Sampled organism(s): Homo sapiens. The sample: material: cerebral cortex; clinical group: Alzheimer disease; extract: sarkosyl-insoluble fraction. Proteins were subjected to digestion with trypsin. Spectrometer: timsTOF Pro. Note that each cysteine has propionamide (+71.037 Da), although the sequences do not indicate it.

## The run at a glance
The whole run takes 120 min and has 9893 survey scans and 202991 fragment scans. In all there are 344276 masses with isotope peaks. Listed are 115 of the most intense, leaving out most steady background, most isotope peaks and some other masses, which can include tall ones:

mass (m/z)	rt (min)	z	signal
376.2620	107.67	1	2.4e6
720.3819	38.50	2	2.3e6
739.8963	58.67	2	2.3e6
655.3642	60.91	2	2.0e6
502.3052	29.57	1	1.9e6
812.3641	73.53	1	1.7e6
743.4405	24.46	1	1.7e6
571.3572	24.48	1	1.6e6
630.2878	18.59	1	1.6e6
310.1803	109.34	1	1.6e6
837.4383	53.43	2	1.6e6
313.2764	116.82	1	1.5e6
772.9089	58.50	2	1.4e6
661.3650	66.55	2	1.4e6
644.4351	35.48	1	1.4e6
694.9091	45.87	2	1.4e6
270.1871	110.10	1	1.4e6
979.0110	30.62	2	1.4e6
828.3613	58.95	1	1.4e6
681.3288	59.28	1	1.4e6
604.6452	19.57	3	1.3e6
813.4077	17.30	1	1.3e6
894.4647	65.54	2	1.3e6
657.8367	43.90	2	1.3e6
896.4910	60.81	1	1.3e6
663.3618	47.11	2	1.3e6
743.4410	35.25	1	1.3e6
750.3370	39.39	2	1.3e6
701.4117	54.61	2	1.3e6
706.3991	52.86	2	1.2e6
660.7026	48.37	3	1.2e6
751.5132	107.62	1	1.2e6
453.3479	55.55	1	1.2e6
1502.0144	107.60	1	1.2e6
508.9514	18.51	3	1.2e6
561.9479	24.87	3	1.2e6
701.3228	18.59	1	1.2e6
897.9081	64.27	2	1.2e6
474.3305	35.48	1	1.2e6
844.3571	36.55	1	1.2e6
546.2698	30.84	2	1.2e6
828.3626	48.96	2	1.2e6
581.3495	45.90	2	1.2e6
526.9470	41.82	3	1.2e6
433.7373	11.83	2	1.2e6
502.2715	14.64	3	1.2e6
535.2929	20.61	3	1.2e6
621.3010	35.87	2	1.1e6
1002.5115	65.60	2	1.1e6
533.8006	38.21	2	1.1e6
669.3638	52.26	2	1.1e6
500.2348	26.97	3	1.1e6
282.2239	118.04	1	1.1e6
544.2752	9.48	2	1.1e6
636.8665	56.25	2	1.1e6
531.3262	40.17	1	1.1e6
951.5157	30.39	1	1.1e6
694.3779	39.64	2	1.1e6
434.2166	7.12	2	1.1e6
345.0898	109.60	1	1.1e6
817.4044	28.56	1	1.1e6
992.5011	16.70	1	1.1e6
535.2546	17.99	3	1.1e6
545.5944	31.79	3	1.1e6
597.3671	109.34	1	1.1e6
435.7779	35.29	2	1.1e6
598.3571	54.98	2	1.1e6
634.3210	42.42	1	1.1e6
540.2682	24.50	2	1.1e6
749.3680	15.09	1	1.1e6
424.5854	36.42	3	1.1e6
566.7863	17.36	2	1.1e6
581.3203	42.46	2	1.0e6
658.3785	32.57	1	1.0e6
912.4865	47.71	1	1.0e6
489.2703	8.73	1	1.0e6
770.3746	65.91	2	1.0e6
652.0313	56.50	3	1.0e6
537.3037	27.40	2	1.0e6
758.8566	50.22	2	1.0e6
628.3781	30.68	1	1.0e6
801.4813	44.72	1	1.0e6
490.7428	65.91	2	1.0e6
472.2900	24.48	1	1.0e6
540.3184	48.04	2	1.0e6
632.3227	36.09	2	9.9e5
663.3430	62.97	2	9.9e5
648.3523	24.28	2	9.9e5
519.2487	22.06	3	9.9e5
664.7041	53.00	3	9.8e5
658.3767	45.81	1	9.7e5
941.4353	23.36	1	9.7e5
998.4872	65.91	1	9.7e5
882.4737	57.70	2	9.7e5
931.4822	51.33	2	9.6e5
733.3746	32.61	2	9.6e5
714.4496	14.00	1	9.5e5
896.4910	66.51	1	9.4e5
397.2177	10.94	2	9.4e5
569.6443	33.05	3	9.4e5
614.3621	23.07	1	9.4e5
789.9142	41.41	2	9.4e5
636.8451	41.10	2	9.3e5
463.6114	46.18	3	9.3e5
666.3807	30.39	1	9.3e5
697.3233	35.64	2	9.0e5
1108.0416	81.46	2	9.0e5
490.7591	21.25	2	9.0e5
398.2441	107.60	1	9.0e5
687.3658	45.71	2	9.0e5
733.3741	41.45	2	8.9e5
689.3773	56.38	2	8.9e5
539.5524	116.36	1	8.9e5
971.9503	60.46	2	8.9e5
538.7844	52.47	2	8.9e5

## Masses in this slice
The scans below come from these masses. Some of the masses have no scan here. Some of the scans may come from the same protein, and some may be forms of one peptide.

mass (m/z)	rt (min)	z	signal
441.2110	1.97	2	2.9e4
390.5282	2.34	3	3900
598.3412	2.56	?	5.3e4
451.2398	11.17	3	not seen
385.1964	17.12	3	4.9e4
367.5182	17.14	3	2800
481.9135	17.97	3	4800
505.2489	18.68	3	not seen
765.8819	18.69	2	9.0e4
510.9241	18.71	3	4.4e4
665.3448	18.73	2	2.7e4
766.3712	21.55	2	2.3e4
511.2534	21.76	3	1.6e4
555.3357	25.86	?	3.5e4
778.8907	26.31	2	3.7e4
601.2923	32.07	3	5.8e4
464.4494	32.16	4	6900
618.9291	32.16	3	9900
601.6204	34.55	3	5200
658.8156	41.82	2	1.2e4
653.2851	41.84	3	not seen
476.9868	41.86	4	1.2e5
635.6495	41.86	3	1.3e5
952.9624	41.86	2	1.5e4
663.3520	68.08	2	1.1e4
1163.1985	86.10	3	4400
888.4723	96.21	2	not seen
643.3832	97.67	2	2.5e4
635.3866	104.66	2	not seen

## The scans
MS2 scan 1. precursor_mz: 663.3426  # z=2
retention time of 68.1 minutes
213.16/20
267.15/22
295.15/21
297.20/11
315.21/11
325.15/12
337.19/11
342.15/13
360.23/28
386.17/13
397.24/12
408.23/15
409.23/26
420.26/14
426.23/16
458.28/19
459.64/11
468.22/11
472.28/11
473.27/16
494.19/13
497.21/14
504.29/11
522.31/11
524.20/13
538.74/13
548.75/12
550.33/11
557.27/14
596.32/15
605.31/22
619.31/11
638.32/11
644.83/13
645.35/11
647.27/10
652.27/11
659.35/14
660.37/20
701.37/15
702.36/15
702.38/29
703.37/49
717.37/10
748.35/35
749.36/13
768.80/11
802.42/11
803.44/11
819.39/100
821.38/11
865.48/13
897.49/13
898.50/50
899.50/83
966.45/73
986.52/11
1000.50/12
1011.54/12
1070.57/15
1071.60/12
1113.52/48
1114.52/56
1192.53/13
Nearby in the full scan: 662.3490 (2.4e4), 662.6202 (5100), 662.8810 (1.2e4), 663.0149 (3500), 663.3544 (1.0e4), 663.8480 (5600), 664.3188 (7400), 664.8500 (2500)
ID: LVFFAEDVGSNK, 0.99
Protein: Amyloid-beta precursor protein (APP, P05067)
Peak assignments:
b(2) 213.16
b(3) 360.23
y(10)-NH3(2+) 548.75
y(10)(2+) 557.27
y(6) 619.31
y(7) 748.35
y(8) 819.39
y(9) 966.45
y(10) 1113.52
y(10)+i 1114.52

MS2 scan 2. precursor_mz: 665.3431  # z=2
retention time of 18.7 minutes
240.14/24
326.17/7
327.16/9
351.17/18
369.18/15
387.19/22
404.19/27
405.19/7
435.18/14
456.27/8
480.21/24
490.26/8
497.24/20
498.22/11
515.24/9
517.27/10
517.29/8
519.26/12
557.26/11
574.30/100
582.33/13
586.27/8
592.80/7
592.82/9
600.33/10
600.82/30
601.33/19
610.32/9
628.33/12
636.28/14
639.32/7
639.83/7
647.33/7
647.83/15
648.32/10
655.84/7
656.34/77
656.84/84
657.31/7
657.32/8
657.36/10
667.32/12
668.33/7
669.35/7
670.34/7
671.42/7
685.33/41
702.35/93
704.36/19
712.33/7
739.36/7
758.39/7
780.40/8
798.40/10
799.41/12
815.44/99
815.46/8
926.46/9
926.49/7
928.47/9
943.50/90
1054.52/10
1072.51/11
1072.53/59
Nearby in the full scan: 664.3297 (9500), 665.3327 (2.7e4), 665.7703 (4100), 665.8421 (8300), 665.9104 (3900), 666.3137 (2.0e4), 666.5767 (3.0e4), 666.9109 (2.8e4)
ID: EKEQLQGLNDR, 0.99
Protein: Neurofilament medium polypeptide (NEFM, P07197) (or a close relative)
Peak assignments:
b(2)-H2O 240.14
b(3)-H2O 369.18
b(3) 387.19
y(3) 404.19
b(4)-H2O 497.24
b(4)-NH3 498.22
b(4) 515.24
y(4) 517.27
y(5)-NH3 557.26
y(5) 574.30
y(10)(2+) 600.82
b(5)-H2O 610.32
b(5) 628.33
p-H2O(2+) 656.34
p-NH3(2+) 656.84
y(6)-NH3 685.33
y(6) 702.35
b(6)-NH3 739.36
y(7)-NH3 798.40
y(7) 815.44
y(8)-NH3 926.46
b(8) 926.49
y(8) 943.50
y(9)-H2O 1054.52
y(9) 1072.53

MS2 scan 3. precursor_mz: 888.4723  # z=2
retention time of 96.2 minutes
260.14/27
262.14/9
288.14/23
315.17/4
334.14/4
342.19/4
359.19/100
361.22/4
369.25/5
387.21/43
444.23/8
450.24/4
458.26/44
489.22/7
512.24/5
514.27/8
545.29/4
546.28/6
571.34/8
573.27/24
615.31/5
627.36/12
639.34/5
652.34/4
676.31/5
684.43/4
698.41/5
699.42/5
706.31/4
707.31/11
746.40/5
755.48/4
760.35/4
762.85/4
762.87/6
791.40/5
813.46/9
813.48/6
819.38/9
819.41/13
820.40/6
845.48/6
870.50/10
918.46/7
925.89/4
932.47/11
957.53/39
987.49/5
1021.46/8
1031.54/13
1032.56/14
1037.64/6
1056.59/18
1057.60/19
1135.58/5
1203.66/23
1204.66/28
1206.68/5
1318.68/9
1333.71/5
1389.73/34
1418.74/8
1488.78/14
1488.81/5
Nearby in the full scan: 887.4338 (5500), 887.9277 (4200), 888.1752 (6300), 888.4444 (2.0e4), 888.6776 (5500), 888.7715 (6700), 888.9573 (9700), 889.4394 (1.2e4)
ID: CLVGEFVSDALLVPDK, 0.99
Protein: Amyloid-beta precursor protein (APP, P05067)
Peak assignments:
a(2) 260.14
y(2) 262.14
b(2) 288.14
GEF internal 334.14
y(3) 359.19
b(3) 387.21
b(4) 444.23
y(4) 458.26
y(5) 571.34
b(5) 573.27
y(6) 684.43
y(7) 755.48
b(7) 819.41
y(8) 870.50
y(9) 957.53
b(9) 1021.46
y(10) 1056.59
y(10)+i 1057.60
y(11) 1203.66
y(11)+i 1204.66
b(12) 1318.68
y(13) 1389.73
y(14) 1488.81

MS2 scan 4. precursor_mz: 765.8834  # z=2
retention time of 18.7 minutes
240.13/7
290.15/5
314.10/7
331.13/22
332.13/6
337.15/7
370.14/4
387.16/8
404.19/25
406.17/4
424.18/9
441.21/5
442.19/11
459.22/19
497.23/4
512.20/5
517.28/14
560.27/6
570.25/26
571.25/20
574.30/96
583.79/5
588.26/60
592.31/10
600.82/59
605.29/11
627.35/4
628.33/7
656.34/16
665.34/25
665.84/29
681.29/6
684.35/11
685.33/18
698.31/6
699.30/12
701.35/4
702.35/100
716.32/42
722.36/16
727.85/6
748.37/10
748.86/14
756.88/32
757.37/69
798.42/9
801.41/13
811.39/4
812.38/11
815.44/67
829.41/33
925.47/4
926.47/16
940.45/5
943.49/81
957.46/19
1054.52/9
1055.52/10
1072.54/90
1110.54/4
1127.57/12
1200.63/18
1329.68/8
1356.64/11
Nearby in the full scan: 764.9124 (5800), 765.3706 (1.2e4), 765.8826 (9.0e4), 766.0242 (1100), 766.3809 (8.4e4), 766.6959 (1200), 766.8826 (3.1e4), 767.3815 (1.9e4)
Against scan 2, the neutral mass is about 201.08 Da heavier. Recurring here: scan 2's y(3), y(4), y(5), y(6), y(7), y(8), y(9) and y(10)(2+). Moved by the same mass: that scan's b(3) to 588.26 (b(5) here), b(4) to 716.32 (b(6) here), b(5) to 829.41 (b(7) here), b(8) to 1127.57 (b(10) here).
ID: SNEKEQLQGLNDR, 0.99
Protein: Neurofilament medium polypeptide (NEFM, P07197)
Peak assignments:
y(2) 290.15
b(3)-NH3 314.10
b(3) 331.13
y(3)-NH3 387.16
y(3) 404.19
b(4)-H2O 441.21
b(4)-NH3 442.19
b(4) 459.22
y(4) 517.28
a(5) 560.27
b(5)-H2O 570.25
y(5) 574.30
b(5) 588.26
y(10)-NH3(2+) 592.31
y(10)(2+) 600.82
y(11)-H2O(2+) 656.34
y(11)(2+) 665.34
y(11)(2+)+i 665.84
y(6)-H2O 684.35
y(6)-NH3 685.33
b(6)-H2O 698.31
b(6)-NH3 699.30
y(6) 702.35
b(6) 716.32
y(12)(2+) 722.36
p-H2O(2+) 756.88
p-NH3(2+) 757.37
y(7)-NH3 798.42
a(7) 801.41
b(7)-H2O 811.39
b(7)-NH3 812.38
y(7) 815.44
b(7) 829.41
y(8)-H2O 925.47
y(8)-NH3 926.47
b(8)-NH3 940.45
y(8) 943.49
b(8) 957.46
y(9)-H2O 1054.52
y(9)-NH3 1055.52
y(9) 1072.54
b(10)-NH3 1110.54
b(10) 1127.57
y(10) 1200.63
y(11) 1329.68
b(12) 1356.64

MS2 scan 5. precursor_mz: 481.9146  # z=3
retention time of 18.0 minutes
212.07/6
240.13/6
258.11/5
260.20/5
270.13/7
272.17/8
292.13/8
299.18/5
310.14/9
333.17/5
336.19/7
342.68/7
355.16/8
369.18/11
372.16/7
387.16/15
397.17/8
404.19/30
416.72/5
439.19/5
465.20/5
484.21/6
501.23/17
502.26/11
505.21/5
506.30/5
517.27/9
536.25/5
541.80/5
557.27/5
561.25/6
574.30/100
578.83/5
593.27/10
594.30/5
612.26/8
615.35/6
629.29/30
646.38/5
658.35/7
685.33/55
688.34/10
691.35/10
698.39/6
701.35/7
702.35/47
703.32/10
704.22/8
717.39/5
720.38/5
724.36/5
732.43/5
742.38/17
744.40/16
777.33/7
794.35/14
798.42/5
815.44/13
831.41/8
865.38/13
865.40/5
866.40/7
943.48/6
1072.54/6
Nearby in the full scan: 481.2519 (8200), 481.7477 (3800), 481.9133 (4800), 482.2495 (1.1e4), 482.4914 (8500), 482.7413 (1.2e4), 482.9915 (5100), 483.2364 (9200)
Compared with scan 4, the neutral mass is about 87.03 Da lighter. Shared peaks include scan 4's y(3), y(4), y(5), y(6), y(7) and y(9). Shifted by that mass: scan 4's b(5) to 501.23 (b(4) here), b(6) to 629.29 (b(5) here), b(7) to 742.38 (b(6) here).
ID: NEKEQLQGLNDR, 0.99
Protein: Neurofilament medium polypeptide (NEFM, P07197) (or a close relative)
Peak assignments:
y(6)-H2O(2+) 342.68
b(3)-NH3 355.16
y(3)-NH3 387.16
y(3) 404.19
b(4)-NH3 484.21
b(4) 501.23
y(4) 517.27
y(5)-NH3 557.27
y(5) 574.30
b(5)-NH3 612.26
b(5) 629.29
y(6)-NH3 685.33
y(6) 702.35
b(6)-H2O 724.36
b(6) 742.38
y(7) 815.44
y(9) 1072.54

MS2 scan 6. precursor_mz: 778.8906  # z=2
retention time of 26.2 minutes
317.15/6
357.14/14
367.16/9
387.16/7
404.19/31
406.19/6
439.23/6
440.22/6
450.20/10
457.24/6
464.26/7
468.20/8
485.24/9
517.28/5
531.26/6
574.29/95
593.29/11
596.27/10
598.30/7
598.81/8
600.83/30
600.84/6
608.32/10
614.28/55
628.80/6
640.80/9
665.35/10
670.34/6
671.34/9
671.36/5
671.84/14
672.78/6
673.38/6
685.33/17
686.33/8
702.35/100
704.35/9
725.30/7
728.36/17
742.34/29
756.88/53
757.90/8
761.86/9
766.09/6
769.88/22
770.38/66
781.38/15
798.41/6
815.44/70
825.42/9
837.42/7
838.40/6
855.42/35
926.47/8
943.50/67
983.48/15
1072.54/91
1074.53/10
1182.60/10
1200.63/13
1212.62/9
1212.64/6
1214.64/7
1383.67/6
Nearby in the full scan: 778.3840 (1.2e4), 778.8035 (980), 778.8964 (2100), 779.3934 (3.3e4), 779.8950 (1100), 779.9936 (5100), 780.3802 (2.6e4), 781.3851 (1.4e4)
Compared with scan 4, the neutral mass is about 26.01 Da heavier. The peaks in common include scan 4's y(5), y(6), y(7), y(8), y(9), y(10), y(10)(2+) and y(11)(2+). Moved by the same mass: that scan's b(3) to 357.14, b(4) to 485.24, b(5) to 614.28, b(6) to 742.34, b(7) to 855.42.
ID: (+26.02)-SNEKEQLQGLNDR, 0.85
Protein: Neurofilament medium polypeptide (NEFM, P07197)
Peak assignments:
b(3) 357.14
y(3)-NH3 387.16
y(3) 404.19
a(4) 457.24
b(4)-NH3 468.20
b(4) 485.24
y(4) 517.28
y(5) 574.29
b(5)-H2O 596.27
y(10)(2+) 600.83
b(5) 614.28
y(11)(2+) 665.35
y(6)-NH3 685.33
y(6) 702.35
b(6) 742.34
p-H2O(2+) 769.88
p-NH3(2+) 770.38
y(7)-NH3 798.41
y(7) 815.44
b(7)-H2O 837.42
b(7)-NH3 838.40
b(7) 855.42
y(8)-NH3 926.47
y(8) 943.50
b(8) 983.48
y(9) 1072.54
y(10) 1200.63

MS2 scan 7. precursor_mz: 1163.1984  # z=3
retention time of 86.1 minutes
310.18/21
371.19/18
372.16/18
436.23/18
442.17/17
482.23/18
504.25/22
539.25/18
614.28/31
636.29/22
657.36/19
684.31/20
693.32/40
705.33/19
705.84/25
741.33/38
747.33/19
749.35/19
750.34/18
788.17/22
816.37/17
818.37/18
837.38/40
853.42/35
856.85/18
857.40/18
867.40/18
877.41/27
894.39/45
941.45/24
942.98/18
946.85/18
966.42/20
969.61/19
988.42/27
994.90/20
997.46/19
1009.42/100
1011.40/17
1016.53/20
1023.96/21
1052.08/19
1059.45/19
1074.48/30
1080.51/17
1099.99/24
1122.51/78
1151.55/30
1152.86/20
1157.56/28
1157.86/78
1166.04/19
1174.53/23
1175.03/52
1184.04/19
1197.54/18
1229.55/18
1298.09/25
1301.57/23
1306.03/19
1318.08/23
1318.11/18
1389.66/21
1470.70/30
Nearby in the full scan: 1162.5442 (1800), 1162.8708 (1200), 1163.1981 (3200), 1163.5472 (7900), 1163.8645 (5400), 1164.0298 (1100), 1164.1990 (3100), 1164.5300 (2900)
ID: LAYSSAM(+15.99)LSSAESSLDFSQSSSLLN(+0.98)GGSGPGGDYK, 0.90
Protein: Neurofilament medium polypeptide (NEFM, P07197)
Peak assignments:
y(2) 310.18
y(4) 482.23
b(5)-H2O 504.25
y(5) 539.25
y(6) 636.29
y(7) 693.32
y(15)(2+) 705.33
y(9) 837.38
b(8) 853.42
y(10) 894.39
y(11) 1009.42
b(11)-H2O 1080.51
y(12) 1122.51
y(27)(2+) 1318.08

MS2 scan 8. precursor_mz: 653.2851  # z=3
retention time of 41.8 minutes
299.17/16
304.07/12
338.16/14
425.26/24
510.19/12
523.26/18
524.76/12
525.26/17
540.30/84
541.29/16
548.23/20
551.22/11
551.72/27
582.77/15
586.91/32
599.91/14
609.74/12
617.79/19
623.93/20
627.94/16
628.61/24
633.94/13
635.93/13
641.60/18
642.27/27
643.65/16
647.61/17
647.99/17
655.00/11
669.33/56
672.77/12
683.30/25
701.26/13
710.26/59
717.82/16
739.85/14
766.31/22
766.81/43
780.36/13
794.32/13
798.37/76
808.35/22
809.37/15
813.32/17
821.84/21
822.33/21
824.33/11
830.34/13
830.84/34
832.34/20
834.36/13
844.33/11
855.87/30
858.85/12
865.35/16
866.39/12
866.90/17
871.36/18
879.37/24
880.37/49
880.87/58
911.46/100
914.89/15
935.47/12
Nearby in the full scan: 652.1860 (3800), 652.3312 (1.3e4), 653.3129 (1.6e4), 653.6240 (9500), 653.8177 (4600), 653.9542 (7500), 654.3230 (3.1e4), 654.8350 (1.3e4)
ID: AQVQLDSDHLEEDIHR, carrying an iron(III) ion in place of three protons (+52.911 Da) at an undetermined site, 0.90
Protein: Neurofilament medium polypeptide (NEFM, P07197)
Peak assignments:
b(3) 299.17
y(3) 425.26
y(4)-NH3 523.26
y(8)(2+) 524.76
y(4) 540.30
p-NH3(3+) 647.61
y(5) 669.33
b(12)-NH3(2+) 701.26
y(12)(2+) 766.31
y(6)-H2O 780.36
y(6) 798.37
y(13)(2+) 830.34
y(14)-NH3(2+) 871.36
y(7) 911.46

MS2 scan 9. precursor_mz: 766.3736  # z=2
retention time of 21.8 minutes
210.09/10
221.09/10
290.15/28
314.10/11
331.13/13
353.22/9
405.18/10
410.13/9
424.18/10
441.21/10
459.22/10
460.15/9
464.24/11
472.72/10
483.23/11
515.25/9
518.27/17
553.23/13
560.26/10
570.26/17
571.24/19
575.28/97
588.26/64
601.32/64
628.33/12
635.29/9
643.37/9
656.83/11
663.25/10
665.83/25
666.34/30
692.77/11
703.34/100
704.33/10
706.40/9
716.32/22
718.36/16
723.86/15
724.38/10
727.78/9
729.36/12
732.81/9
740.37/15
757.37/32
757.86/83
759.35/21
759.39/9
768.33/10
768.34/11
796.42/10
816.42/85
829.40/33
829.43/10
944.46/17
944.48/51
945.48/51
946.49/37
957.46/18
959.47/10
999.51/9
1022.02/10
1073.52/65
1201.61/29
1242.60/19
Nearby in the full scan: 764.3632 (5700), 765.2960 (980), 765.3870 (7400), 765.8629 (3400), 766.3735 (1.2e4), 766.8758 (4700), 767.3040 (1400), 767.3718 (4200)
Compared with scan 4, the neutral mass is about 0.98 Da heavier. Recurring here: that scan's b(3), b(4), b(5), b(6), b(7), b(8) and y(2). Moved by the same mass: scan 4's y(3) to 405.18, y(4) to 518.27, y(5) to 575.28, y(6) to 703.34, y(7) to 816.42.
ID: SNEKEQLQGLN(+0.98)DR, 0.99
Protein: Neurofilament medium polypeptide (NEFM, P07197)
Peak assignments:
y(2) 290.15
b(3)-NH3 314.10
b(3) 331.13
y(3) 405.18
b(4)-H2O 441.21
b(4) 459.22
y(8)-NH3(2+) 464.24
EKEQ internal 515.25
y(4) 518.27
a(5) 560.26
b(5)-H2O 570.26
b(5)-NH3 571.24
y(5) 575.28
b(5) 588.26
y(10)(2+) 601.32
y(11)-H2O(2+) 656.83
y(11)(2+) 665.83
y(11)(2+)+i 666.34
y(6) 703.34
b(6) 716.32
p-H2O(2+) 757.37
p-NH3(2+) 757.86
y(7) 816.42
b(7) 829.40
y(8) 944.48
y(8)+i 945.48
b(8) 957.46
y(9) 1073.52
y(10) 1201.61
b(11) 1242.60

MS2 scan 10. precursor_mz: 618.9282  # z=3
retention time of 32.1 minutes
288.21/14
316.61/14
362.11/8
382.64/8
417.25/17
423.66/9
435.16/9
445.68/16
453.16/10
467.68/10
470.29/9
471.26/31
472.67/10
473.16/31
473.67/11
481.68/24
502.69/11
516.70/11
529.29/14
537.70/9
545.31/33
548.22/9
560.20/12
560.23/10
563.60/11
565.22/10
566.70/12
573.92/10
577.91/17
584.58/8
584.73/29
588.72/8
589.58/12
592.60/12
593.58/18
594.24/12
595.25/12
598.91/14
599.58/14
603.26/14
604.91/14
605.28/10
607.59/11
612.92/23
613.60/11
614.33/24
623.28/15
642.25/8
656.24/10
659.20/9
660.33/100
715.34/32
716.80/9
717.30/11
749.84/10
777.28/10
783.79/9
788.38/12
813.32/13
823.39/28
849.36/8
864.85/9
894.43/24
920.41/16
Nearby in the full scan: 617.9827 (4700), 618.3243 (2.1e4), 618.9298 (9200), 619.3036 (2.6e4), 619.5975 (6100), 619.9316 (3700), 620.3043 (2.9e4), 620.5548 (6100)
ID: QASHAQLGDAYDQEIR, carrying an iron(III) ion in place of three protons (+52.911 Da) at an undetermined site, 0.90
Protein: Neurofilament medium polypeptide (NEFM, P07197)
Peak assignments:
y(2) 288.21
y(3) 417.25
b(9)-NH3(2+) 472.67
b(10)(2+) 516.70
y(4) 545.31
y(9)(2+) 560.20
b(6)-H2O 605.28
p-H2O(3+) 612.92
b(6) 623.28
y(5) 660.33
y(6) 823.39
y(7) 894.43

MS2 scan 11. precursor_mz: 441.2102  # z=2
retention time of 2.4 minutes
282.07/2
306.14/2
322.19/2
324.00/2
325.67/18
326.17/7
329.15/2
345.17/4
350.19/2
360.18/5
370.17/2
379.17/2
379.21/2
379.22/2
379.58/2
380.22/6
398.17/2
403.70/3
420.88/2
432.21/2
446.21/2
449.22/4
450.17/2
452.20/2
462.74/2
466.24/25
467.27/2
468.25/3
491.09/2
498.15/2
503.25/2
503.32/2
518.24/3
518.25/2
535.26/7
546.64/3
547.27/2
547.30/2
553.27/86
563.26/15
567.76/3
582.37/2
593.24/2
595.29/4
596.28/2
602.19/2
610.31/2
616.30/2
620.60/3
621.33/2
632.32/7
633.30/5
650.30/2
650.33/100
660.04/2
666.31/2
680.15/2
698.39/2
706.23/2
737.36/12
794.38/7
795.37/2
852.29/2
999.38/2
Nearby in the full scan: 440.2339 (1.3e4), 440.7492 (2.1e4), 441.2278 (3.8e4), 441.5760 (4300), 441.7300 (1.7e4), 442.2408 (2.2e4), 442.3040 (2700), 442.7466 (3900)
ID: SGSPSSGFR, 0.99
Protein: Neurofilament medium polypeptide (NEFM, P07197)
Peak assignments:
y(2) 322.19
y(6)(2+) 325.67
b(4) 329.15
y(7)-H2O(2+) 360.18
y(3) 379.21
b(5)-H2O 398.17
p-H2O(2+) 432.21
y(4)-NH3 449.22
y(4) 466.24
y(5)-H2O 535.26
y(5) 553.27
y(6)-H2O 632.32
y(6)-NH3 633.30
y(6) 650.33
y(7) 737.36
y(8) 794.38

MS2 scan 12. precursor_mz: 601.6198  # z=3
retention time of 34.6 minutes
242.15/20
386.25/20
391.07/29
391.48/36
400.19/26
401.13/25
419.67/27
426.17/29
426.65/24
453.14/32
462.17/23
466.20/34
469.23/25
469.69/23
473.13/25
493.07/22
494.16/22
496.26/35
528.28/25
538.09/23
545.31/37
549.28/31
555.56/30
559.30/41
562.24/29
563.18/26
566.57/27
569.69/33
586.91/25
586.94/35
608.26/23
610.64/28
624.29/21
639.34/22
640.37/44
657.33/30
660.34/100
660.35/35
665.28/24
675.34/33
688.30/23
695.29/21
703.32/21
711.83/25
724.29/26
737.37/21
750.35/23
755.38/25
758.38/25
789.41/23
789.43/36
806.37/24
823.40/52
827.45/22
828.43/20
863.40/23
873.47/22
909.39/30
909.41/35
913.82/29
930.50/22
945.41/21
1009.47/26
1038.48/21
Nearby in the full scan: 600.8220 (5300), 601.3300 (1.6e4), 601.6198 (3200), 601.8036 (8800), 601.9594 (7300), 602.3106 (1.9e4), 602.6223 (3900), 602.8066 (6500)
ID: QASHAQ(+0.98)LGDAYDQEIR, 0.50; Q(+0.98)ASHAQLGDAYDQEIR, 0.30
Positional isomers that this scan does not fully resolve.
Protein: Neurofilament medium polypeptide (NEFM, P07197), if the peptide is right
Peak assignments, assuming the first:
y(4)-NH3 528.28
y(4) 545.31
y(5) 660.34
y(13)-NH3(2+) 750.35
y(6)-NH3 806.37
y(6) 823.40
b(9) 909.41
y(8) 1009.47

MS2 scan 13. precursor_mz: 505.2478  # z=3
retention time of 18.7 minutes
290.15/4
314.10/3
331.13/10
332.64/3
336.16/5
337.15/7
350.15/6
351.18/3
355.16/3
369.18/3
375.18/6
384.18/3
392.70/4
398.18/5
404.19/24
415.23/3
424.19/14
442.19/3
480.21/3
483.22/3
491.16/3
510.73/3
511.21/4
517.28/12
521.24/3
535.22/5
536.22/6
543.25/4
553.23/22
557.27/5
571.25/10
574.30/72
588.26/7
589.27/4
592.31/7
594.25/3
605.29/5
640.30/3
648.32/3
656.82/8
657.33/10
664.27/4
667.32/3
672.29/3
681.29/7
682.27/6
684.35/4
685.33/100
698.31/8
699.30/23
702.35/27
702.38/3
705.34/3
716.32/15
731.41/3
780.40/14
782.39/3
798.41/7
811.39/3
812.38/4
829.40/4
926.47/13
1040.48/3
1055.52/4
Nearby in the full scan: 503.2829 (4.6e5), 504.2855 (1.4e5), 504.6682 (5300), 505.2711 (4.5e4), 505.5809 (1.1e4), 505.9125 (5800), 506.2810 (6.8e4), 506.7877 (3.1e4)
ID: SNEKEQ(-17.03)LQGLNDR, 0.35; SNEKEQLQ(-17.03)GLNDR, 0.35
Positional isomers that this scan does not fully resolve.
Protein: Neurofilament medium polypeptide (NEFM, P07197), if the peptide is right
Peak assignments, assuming the first:
y(2) 290.15
b(3)-NH3 314.10
b(3) 331.13
b(6)(2+) 350.15
KEQ(-17.03) internal 369.18
b(7)-NH3(2+) 398.18
y(3) 404.19
b(4)-NH3 442.19
y(4) 517.28
y(5)-NH3 557.27
b(5)-NH3 571.25
y(5) 574.30
b(5) 588.26
y(10)(2+) 592.31
y(11)-NH3(2+) 648.32
y(11)(2+) 656.82
y(11)(2+)+i 657.33
b(6)-H2O 681.29
b(6)-NH3 682.27
y(6)-H2O 684.35
y(6)-NH3 685.33
b(6) 699.30
y(6) 702.35
y(12)-NH3(2+) 705.34
y(7)-NH3 798.41
b(7) 812.38
y(8) 926.47
y(9) 1055.52

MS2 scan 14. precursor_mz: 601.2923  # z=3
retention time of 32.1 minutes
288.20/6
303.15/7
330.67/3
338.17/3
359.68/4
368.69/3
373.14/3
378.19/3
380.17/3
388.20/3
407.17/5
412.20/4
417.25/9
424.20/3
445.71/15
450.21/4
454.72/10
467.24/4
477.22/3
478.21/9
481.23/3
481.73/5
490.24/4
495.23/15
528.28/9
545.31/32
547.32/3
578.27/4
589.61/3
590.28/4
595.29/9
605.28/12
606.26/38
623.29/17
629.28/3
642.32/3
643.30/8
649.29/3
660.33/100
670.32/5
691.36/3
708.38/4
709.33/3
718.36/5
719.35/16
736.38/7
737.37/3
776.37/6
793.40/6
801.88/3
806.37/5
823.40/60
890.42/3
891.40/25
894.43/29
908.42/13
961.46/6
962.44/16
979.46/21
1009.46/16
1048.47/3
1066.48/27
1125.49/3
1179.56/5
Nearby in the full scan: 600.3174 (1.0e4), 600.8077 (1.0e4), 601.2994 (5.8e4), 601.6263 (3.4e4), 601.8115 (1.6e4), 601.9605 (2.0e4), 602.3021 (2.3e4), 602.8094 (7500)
Relative to scan 10, the neutral mass is about 52.91 Da lighter. Shared peaks include that scan's b(6), y(2), y(3), y(4), y(5), y(6) and y(7). Shifted by that mass, divided by the ion's charge: that scan's b(10)(2+) to 490.24.
ID: QASHAQLGDAYDQEIR, 0.99
Protein: Neurofilament medium polypeptide (NEFM, P07197)
Peak assignments:
y(2) 288.20
b(6)-H2O(2+) 303.15
y(5)(2+) 330.67
b(7)-H2O(2+) 359.68
b(7)(2+) 368.69
DQE internal 373.14
b(8)-H2O(2+) 388.20
b(4)-NH3 407.17
y(6)(2+) 412.20
y(3) 417.25
b(4) 424.20
b(9)-H2O(2+) 445.71
b(9)(2+) 454.72
a(5) 467.24
b(5)-H2O 477.22
b(5)-NH3 478.21
b(10)-H2O(2+) 481.23
b(10)-NH3(2+) 481.73
b(10)(2+) 490.24
b(5) 495.23
y(4)-NH3 528.28
y(4) 545.31
y(10)(2+) 590.28
p-H2O(3+) 595.29
b(6)-H2O 605.28
b(6)-NH3 606.26
b(6) 623.29
b(12)(2+) 629.28
y(5)-H2O 642.32
y(5)-NH3 643.30
y(5) 660.33
a(7) 708.38
b(7)-H2O 718.36
b(7)-NH3 719.35
b(7) 736.38
b(8)-NH3 776.37
b(8) 793.40
y(14)(2+) 801.88
y(6)-NH3 806.37
y(6) 823.40
b(9)-H2O 890.42
b(9)-NH3 891.40
y(7) 894.43
b(9) 908.42
b(10)-H2O 961.46
b(10)-NH3 962.44
b(10) 979.46
y(8) 1009.46
y(9)-H2O 1048.47
y(9) 1066.48
b(11)-NH3 1125.49
y(10) 1179.56

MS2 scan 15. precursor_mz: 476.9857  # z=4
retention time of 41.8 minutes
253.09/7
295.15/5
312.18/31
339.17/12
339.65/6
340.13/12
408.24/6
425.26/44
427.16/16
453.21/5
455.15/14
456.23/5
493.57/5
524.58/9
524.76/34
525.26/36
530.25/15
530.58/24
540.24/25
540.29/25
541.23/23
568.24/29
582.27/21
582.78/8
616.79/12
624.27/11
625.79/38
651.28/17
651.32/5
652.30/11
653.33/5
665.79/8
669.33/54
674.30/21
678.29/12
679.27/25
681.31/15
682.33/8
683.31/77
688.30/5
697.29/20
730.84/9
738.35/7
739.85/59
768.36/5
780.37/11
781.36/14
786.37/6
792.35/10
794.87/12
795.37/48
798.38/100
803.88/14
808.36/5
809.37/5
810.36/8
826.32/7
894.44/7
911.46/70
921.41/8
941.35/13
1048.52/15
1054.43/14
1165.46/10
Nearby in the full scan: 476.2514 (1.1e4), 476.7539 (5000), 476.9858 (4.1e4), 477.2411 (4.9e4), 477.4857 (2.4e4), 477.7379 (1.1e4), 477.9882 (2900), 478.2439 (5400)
Compared with scan 8, the neutral mass is about 52.92 Da lighter. Shared peaks include that scan's y(3), y(4), y(5), y(6), y(7) and y(8)(2+). Moved by the same mass, divided by the ion's charge: that scan's y(12)(2+) to 739.85, y(13)(2+) to 803.88.
ID: AQVQLDSDHLEEDIHR, 0.99
Protein: Neurofilament medium polypeptide (NEFM, P07197)
Peak assignments:
DH internal 253.09
y(2)-NH3 295.15
y(2) 312.18
SDH internal 340.13
y(3)-NH3 408.24
y(3) 425.26
SDHL internal 453.21
DSDH internal 455.15
y(7)(2+) 456.23
y(12)(3+) 493.57
y(8)(2+) 524.76
y(8)(2+)+i 525.26
y(4) 540.29
y(9)(2+) 582.27
y(10)-H2O(2+) 616.79
y(10)(2+) 625.79
y(5)-H2O 651.32
y(5)-NH3 652.30
y(5) 669.33
y(12)-H2O(2+) 730.84
y(12)(2+) 739.85
y(6)-H2O 780.37
y(13)-H2O(2+) 794.87
y(13)-NH3(2+) 795.37
y(6) 798.38
y(13)(2+) 803.88
y(7)-NH3 894.44
y(7) 911.46
y(8) 1048.52

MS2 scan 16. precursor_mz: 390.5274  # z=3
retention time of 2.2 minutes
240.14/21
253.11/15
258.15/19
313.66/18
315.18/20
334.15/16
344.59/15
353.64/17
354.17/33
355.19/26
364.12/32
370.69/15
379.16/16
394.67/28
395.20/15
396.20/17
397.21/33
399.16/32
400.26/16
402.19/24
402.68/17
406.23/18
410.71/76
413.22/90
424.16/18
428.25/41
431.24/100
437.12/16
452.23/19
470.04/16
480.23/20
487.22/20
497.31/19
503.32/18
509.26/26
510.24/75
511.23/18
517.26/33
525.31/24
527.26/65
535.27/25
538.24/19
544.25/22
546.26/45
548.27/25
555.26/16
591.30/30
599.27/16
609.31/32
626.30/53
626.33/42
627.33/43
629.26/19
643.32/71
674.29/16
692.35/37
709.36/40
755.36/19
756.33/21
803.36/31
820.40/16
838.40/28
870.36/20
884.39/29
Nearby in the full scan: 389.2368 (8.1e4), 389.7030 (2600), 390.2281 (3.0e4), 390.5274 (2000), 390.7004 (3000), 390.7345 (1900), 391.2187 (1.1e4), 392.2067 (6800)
ID: AT(-18.01)LEM(+15.99)VNHEK, 0.55; ATLE(-18.01)M(+15.99)VNHEK, 0.35
Positional isomers that this scan does not fully resolve.
Protein: Neurofilament medium polypeptide (NEFM, P07197)
Peak assignments, assuming the first:
y(2)-H2O 258.15
y(5)(2+) 313.66
y(3)-H2O 395.20
y(3)-NH3 396.20
b(4) 397.21
y(3) 413.22
VNHE internal 480.23
y(4)-NH3 510.24
y(4) 527.26
b(5) 544.25
y(5)-NH3 609.31
y(5) 626.33
b(6) 643.32
y(6)-H2O 755.36
y(6)-NH3 756.33
y(7)-CH4SO 838.40
y(7)-H2O 884.39

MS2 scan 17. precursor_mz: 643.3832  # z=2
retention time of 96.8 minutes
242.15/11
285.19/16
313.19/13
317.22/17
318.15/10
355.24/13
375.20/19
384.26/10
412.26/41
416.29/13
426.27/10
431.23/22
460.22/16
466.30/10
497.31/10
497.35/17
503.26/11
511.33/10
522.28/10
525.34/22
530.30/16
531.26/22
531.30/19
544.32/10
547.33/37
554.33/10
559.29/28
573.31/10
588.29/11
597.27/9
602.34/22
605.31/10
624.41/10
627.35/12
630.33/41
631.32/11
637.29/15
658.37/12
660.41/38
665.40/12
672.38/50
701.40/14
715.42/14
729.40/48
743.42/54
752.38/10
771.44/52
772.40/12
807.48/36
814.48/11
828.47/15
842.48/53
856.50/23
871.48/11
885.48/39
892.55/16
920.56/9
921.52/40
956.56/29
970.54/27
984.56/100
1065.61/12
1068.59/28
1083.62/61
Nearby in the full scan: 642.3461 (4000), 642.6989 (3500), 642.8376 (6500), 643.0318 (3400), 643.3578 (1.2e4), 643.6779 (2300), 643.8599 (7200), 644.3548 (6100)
ID: GAIIGLM(+15.99)VGGVVIA, 0.99
Protein: Amyloid-beta precursor protein (APP, P05067)
Peak assignments:
b(3) 242.15
VGGV internal 313.19
GLM(+15.99) internal 318.15
b(4) 355.24
a(5) 384.26
b(5) 412.26
IGLM(+15.99) internal 431.23
a(6) 497.35
b(6) 525.34
b(7) 672.38
b(8) 771.44
b(9) 828.47
b(10) 885.48
b(11)-CH4SO 920.56
a(11) 956.56
b(11) 984.56
b(12)-H2O 1065.61
b(12) 1083.62

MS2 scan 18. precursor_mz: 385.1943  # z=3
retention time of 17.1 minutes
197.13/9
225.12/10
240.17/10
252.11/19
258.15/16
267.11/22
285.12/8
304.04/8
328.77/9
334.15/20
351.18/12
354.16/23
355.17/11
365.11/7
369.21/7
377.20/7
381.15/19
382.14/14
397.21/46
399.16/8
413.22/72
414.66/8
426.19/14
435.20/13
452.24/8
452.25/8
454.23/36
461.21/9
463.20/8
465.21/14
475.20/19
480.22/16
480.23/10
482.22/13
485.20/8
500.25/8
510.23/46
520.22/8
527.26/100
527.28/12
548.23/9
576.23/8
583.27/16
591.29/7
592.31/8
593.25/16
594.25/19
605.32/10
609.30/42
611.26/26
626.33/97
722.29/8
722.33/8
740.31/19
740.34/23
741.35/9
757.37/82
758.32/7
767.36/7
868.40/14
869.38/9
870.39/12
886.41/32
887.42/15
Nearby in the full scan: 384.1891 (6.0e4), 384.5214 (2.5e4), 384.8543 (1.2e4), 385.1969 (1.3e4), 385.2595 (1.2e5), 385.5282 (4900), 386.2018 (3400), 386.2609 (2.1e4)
ID: AT(-18.01)LEMVNHEK, 0.85
Protein: Neurofilament medium polypeptide (NEFM, P07197)
Peak assignments:
a(3) 240.17
NH internal 252.11
y(2)-H2O 258.15
HE internal 267.11
VNH internal 351.18
a(4) 369.21
NHE internal 381.15
b(4) 397.21
y(3) 413.22
MVNH internal 482.22
y(8)(2+) 500.25
b(5)-H2O 510.23
y(4) 527.26
b(6)-H2O 609.30
y(5) 626.33
y(6)-NH3 740.34
b(7) 741.35
y(6) 757.37
y(7)-H2O 868.40
y(7)-NH3 869.38
y(7) 886.41

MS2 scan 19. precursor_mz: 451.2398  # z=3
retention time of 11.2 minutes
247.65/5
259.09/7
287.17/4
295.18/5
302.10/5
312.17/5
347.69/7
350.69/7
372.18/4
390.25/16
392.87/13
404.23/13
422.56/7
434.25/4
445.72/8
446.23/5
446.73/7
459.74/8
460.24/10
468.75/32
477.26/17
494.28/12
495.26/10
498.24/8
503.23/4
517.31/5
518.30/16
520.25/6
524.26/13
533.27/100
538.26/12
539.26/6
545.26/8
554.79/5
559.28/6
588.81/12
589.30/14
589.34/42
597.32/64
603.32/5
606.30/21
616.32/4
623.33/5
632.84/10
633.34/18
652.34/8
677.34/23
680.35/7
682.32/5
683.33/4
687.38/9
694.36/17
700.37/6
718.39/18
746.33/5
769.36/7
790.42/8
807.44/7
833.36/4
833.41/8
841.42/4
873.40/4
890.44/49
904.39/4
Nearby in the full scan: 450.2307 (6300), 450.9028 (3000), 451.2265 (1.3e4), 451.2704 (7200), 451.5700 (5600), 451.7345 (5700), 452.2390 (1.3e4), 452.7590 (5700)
ID: SAKEEIAEYRR, 0.99
Protein: Neurofilament medium polypeptide (NEFM, P07197)
Peak assignments:
y(3)(2+) 247.65
EE internal 259.09
y(4)(2+) 312.17
y(5)(2+) 347.69
EEI internal 372.18
y(6)(2+) 404.23
y(7)-H2O(2+) 459.74
y(7)-NH3(2+) 460.24
y(7)(2+) 468.75
y(3)-NH3 477.26
y(3) 494.28
AEYR internal 520.25
y(8)-H2O(2+) 524.26
y(8)(2+) 533.27
b(5) 545.26
y(9)-NH3(2+) 588.81
b(10)(2+) 589.30
y(9)(2+) 597.32
y(4)-NH3 606.30
y(4) 623.33
y(10)(2+) 632.84
y(5)-NH3 677.34
y(5) 694.36
y(6)-NH3 790.42
y(6) 807.44
Probable co-eluting peptide: YLATASTM(+15.99)DHAR (3+), giving y(4) 498.24, y(6) 746.33, y(7) 833.36, y(8) 904.39

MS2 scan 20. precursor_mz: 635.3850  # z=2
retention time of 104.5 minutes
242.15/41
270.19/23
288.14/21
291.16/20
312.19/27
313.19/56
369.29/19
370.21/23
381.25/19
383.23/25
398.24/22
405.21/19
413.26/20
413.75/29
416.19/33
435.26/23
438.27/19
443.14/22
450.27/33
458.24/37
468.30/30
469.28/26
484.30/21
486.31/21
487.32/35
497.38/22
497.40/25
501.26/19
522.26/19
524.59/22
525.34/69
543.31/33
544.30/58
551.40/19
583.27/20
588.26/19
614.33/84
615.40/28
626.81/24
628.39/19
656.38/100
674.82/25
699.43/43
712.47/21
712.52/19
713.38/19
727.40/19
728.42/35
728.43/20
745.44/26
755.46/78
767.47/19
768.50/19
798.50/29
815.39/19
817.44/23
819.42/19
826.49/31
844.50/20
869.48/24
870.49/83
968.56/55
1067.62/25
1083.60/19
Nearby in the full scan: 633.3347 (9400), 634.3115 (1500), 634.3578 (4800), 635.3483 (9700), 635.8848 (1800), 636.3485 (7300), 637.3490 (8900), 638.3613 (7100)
Relative to scan 17, the neutral mass is about 16.00 Da lighter. Recurring here: scan 17's b(3) and b(6). Moved by the same mass: scan 17's b(7) to 656.38, b(8) to 755.46, b(10) to 869.48, b(11) to 968.56, b(12) to 1067.62.
ID: GAIIGLMVGGVVIA, 0.99
Protein: Amyloid-beta precursor protein (APP, P05067)
Peak assignments:
b(3) 242.15
VGGV internal 313.19
b(6) 525.34
b(7) 656.38
y(8) 745.44
b(8) 755.46
b(10) 869.48
b(11) 968.56
b(12) 1067.62

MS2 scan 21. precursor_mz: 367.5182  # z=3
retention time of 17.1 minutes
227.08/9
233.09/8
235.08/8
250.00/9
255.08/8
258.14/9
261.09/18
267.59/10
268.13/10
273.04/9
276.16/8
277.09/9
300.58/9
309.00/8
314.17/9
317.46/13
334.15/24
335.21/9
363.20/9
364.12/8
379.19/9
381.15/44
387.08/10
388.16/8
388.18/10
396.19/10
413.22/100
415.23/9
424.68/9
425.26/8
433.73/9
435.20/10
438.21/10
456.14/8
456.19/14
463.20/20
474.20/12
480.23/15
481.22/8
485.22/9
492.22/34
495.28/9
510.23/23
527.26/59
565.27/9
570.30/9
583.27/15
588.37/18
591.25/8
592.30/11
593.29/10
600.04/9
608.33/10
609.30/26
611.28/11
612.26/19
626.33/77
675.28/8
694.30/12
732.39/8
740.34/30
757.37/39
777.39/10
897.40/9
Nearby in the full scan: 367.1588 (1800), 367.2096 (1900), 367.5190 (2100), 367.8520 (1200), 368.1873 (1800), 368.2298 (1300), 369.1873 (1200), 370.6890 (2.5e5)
Relative to scan 18, this peptide measures about 53.03 Da lighter. The two peak together, so the shorter may have broken off the longer in the ion source. The peaks in common include scan 18's y(3), y(4), y(5) and y(6).
ID: TLEMVNHEK, 0.99
Protein: Neurofilament medium polypeptide (NEFM, P07197)
Peak assignments:
y(2)-H2O 258.14
EM internal 261.09
y(2) 276.16
y(6)(2+) 379.19
NHE internal 381.15
y(3)-NH3 396.19
y(3) 413.22
y(7)-NH3(2+) 435.20
EMVN internal 474.20
y(4)-NH3 510.23
y(4) 527.26
y(5)-H2O 608.33
y(5)-NH3 609.30
y(5) 626.33
y(6)-NH3 740.34
y(6) 757.37

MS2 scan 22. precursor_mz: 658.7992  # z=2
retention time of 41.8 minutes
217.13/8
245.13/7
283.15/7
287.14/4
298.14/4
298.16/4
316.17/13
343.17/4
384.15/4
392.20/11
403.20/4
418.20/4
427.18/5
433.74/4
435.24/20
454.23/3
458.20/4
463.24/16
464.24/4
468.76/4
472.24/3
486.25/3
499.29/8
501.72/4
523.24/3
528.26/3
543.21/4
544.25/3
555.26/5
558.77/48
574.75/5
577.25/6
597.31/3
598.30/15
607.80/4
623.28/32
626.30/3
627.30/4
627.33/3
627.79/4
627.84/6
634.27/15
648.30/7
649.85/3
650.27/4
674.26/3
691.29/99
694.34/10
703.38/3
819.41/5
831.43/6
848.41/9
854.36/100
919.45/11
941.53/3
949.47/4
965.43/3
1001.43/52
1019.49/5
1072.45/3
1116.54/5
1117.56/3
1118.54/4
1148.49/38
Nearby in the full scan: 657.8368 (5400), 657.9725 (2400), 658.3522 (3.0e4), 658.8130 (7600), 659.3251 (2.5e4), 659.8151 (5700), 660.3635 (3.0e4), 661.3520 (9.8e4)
ID: APFFYGGCGGNR, 0.99
Protein: Amyloid-beta precursor protein (APP, P05067)
Peak assignments:
PF-CO internal 217.13
PF internal 245.13
b(3)-H2O 298.16
b(3) 316.17
PFF internal 392.20
y(4) 403.20
a(4) 435.24
b(4) 463.24
PFFY internal 555.26
y(10)(2+) 574.75
y(5) 577.25
a(5) 598.30
y(11)(2+) 623.28
b(5) 626.30
y(6) 634.27
p-NH3(2+) 650.27
y(7)-NH3 674.26
y(7) 691.29
y(8) 854.36
y(9) 1001.43
y(10) 1148.49

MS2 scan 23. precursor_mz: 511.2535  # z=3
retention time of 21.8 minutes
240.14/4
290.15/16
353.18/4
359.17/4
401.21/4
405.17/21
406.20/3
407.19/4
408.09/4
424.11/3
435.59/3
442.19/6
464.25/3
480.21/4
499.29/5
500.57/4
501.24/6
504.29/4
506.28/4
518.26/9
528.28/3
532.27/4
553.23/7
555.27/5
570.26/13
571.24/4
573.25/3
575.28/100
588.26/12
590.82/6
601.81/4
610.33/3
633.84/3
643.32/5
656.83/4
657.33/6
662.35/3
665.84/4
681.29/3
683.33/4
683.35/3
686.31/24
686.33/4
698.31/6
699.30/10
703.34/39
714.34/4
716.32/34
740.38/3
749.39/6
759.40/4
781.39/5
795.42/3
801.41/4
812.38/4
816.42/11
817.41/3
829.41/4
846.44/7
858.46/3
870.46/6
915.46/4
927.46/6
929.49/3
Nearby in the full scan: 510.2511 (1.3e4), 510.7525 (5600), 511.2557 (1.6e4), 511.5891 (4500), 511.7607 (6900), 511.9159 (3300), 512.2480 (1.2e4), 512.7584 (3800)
Same neutral mass as scan 9, in a different charge state and at about the same time. Shared peaks include scan 9's b(6), b(7), y(2), y(3), y(4), y(5), y(6) and y(7).
ID: SNEKEQLQGLN(+0.98)DR, 0.99
Protein: Neurofilament medium polypeptide (NEFM, P07197)
Peak assignments:
y(2) 290.15
y(3) 405.17
b(7)-H2O(2+) 406.20
b(4)-NH3 442.19
KEQL internal 499.29
y(4)-NH3 501.24
y(4) 518.26
b(5)-H2O 570.26
b(5)-NH3 571.24
y(5) 575.28
b(5) 588.26
y(11)-H2O(2+) 656.83
y(11)-NH3(2+) 657.33
y(6)-NH3 686.31
b(6)-H2O 698.31
b(6)-NH3 699.30
y(6) 703.34
y(12)-NH3(2+) 714.34
b(6) 716.32
a(7) 801.41
b(7)-NH3 812.38
y(7) 816.42
b(7) 829.41
y(8)-NH3 927.46

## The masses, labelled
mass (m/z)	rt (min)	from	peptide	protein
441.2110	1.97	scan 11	SGSPSSGFR	NEFM
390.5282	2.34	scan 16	AT(-18.01)LEM(+15.99)VNHEK (site uncertain)	NEFM
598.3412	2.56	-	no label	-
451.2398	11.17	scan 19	SAKEEIAEYRR	NEFM
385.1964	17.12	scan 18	AT(-18.01)LEMVNHEK	NEFM
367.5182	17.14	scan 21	TLEMVNHEK	NEFM
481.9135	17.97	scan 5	NEKEQLQGLNDR	NEFM (or a close relative)
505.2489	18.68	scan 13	SNEKEQ(-17.03)LQGLNDR (only a guess)	NEFM, if the peptide is right
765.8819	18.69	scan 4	SNEKEQLQGLNDR	NEFM
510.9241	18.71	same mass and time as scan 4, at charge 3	SNEKEQLQGLNDR	NEFM
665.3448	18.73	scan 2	EKEQLQGLNDR	NEFM (or a close relative)
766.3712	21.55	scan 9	SNEKEQLQGLN(+0.98)DR	NEFM
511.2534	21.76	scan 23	SNEKEQLQGLN(+0.98)DR	NEFM
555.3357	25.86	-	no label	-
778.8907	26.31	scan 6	(+26.02)-SNEKEQLQGLNDR	NEFM
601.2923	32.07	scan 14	QASHAQLGDAYDQEIR	NEFM
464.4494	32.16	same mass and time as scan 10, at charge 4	QASHAQLGDAYDQEIR with an iron(III) ion in place of three protons (+52.911 Da); the site is not settled	NEFM
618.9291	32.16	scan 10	QASHAQLGDAYDQEIR, carrying an iron(III) ion in place of three protons (+52.911 Da) at an undetermined site	NEFM
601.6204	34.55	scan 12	QASHAQ(+0.98)LGDAYDQEIR (only a guess)	NEFM, if the peptide is right
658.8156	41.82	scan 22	APFFYGGCGGNR	APP
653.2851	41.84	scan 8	AQVQLDSDHLEEDIHR plus an iron(III) ion in place of three protons (+52.911 Da), site not determined	NEFM
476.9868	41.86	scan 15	AQVQLDSDHLEEDIHR	NEFM
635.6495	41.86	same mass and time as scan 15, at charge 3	AQVQLDSDHLEEDIHR	NEFM
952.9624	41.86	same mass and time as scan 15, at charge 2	AQVQLDSDHLEEDIHR	NEFM
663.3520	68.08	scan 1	LVFFAEDVGSNK	APP
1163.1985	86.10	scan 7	LAYSSAM(+15.99)LSSAESSLDFSQSSSLLN(+0.98)GGSGPGGDYK	NEFM
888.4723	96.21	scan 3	CLVGEFVSDALLVPDK	APP
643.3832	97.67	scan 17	GAIIGLM(+15.99)VGGVVIA	APP
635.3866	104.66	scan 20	GAIIGLMVGGVVIA	APP

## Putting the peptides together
- Scans 1, 3, 17, 20 and 22: 4 peptides of Amyloid-beta precursor protein (APP, P05067). These scans cover residues 117-132, 317-328 and 688-713 of its 770 residues.
- Scans 2, 4, 5, 6, 7, 8, 9, 10, 11, 14, 15, 16, 18, 19, 21 and 23: 10 peptides of Neurofilament medium polypeptide (NEFM, P07197). These scans cover residues 28-36, 61-95, 99-111, 140-155, 159-184 and 312-322 of its 916 residues. 2 of the peptides could also come from a close relative. Scans 12 and 13 may belong here too.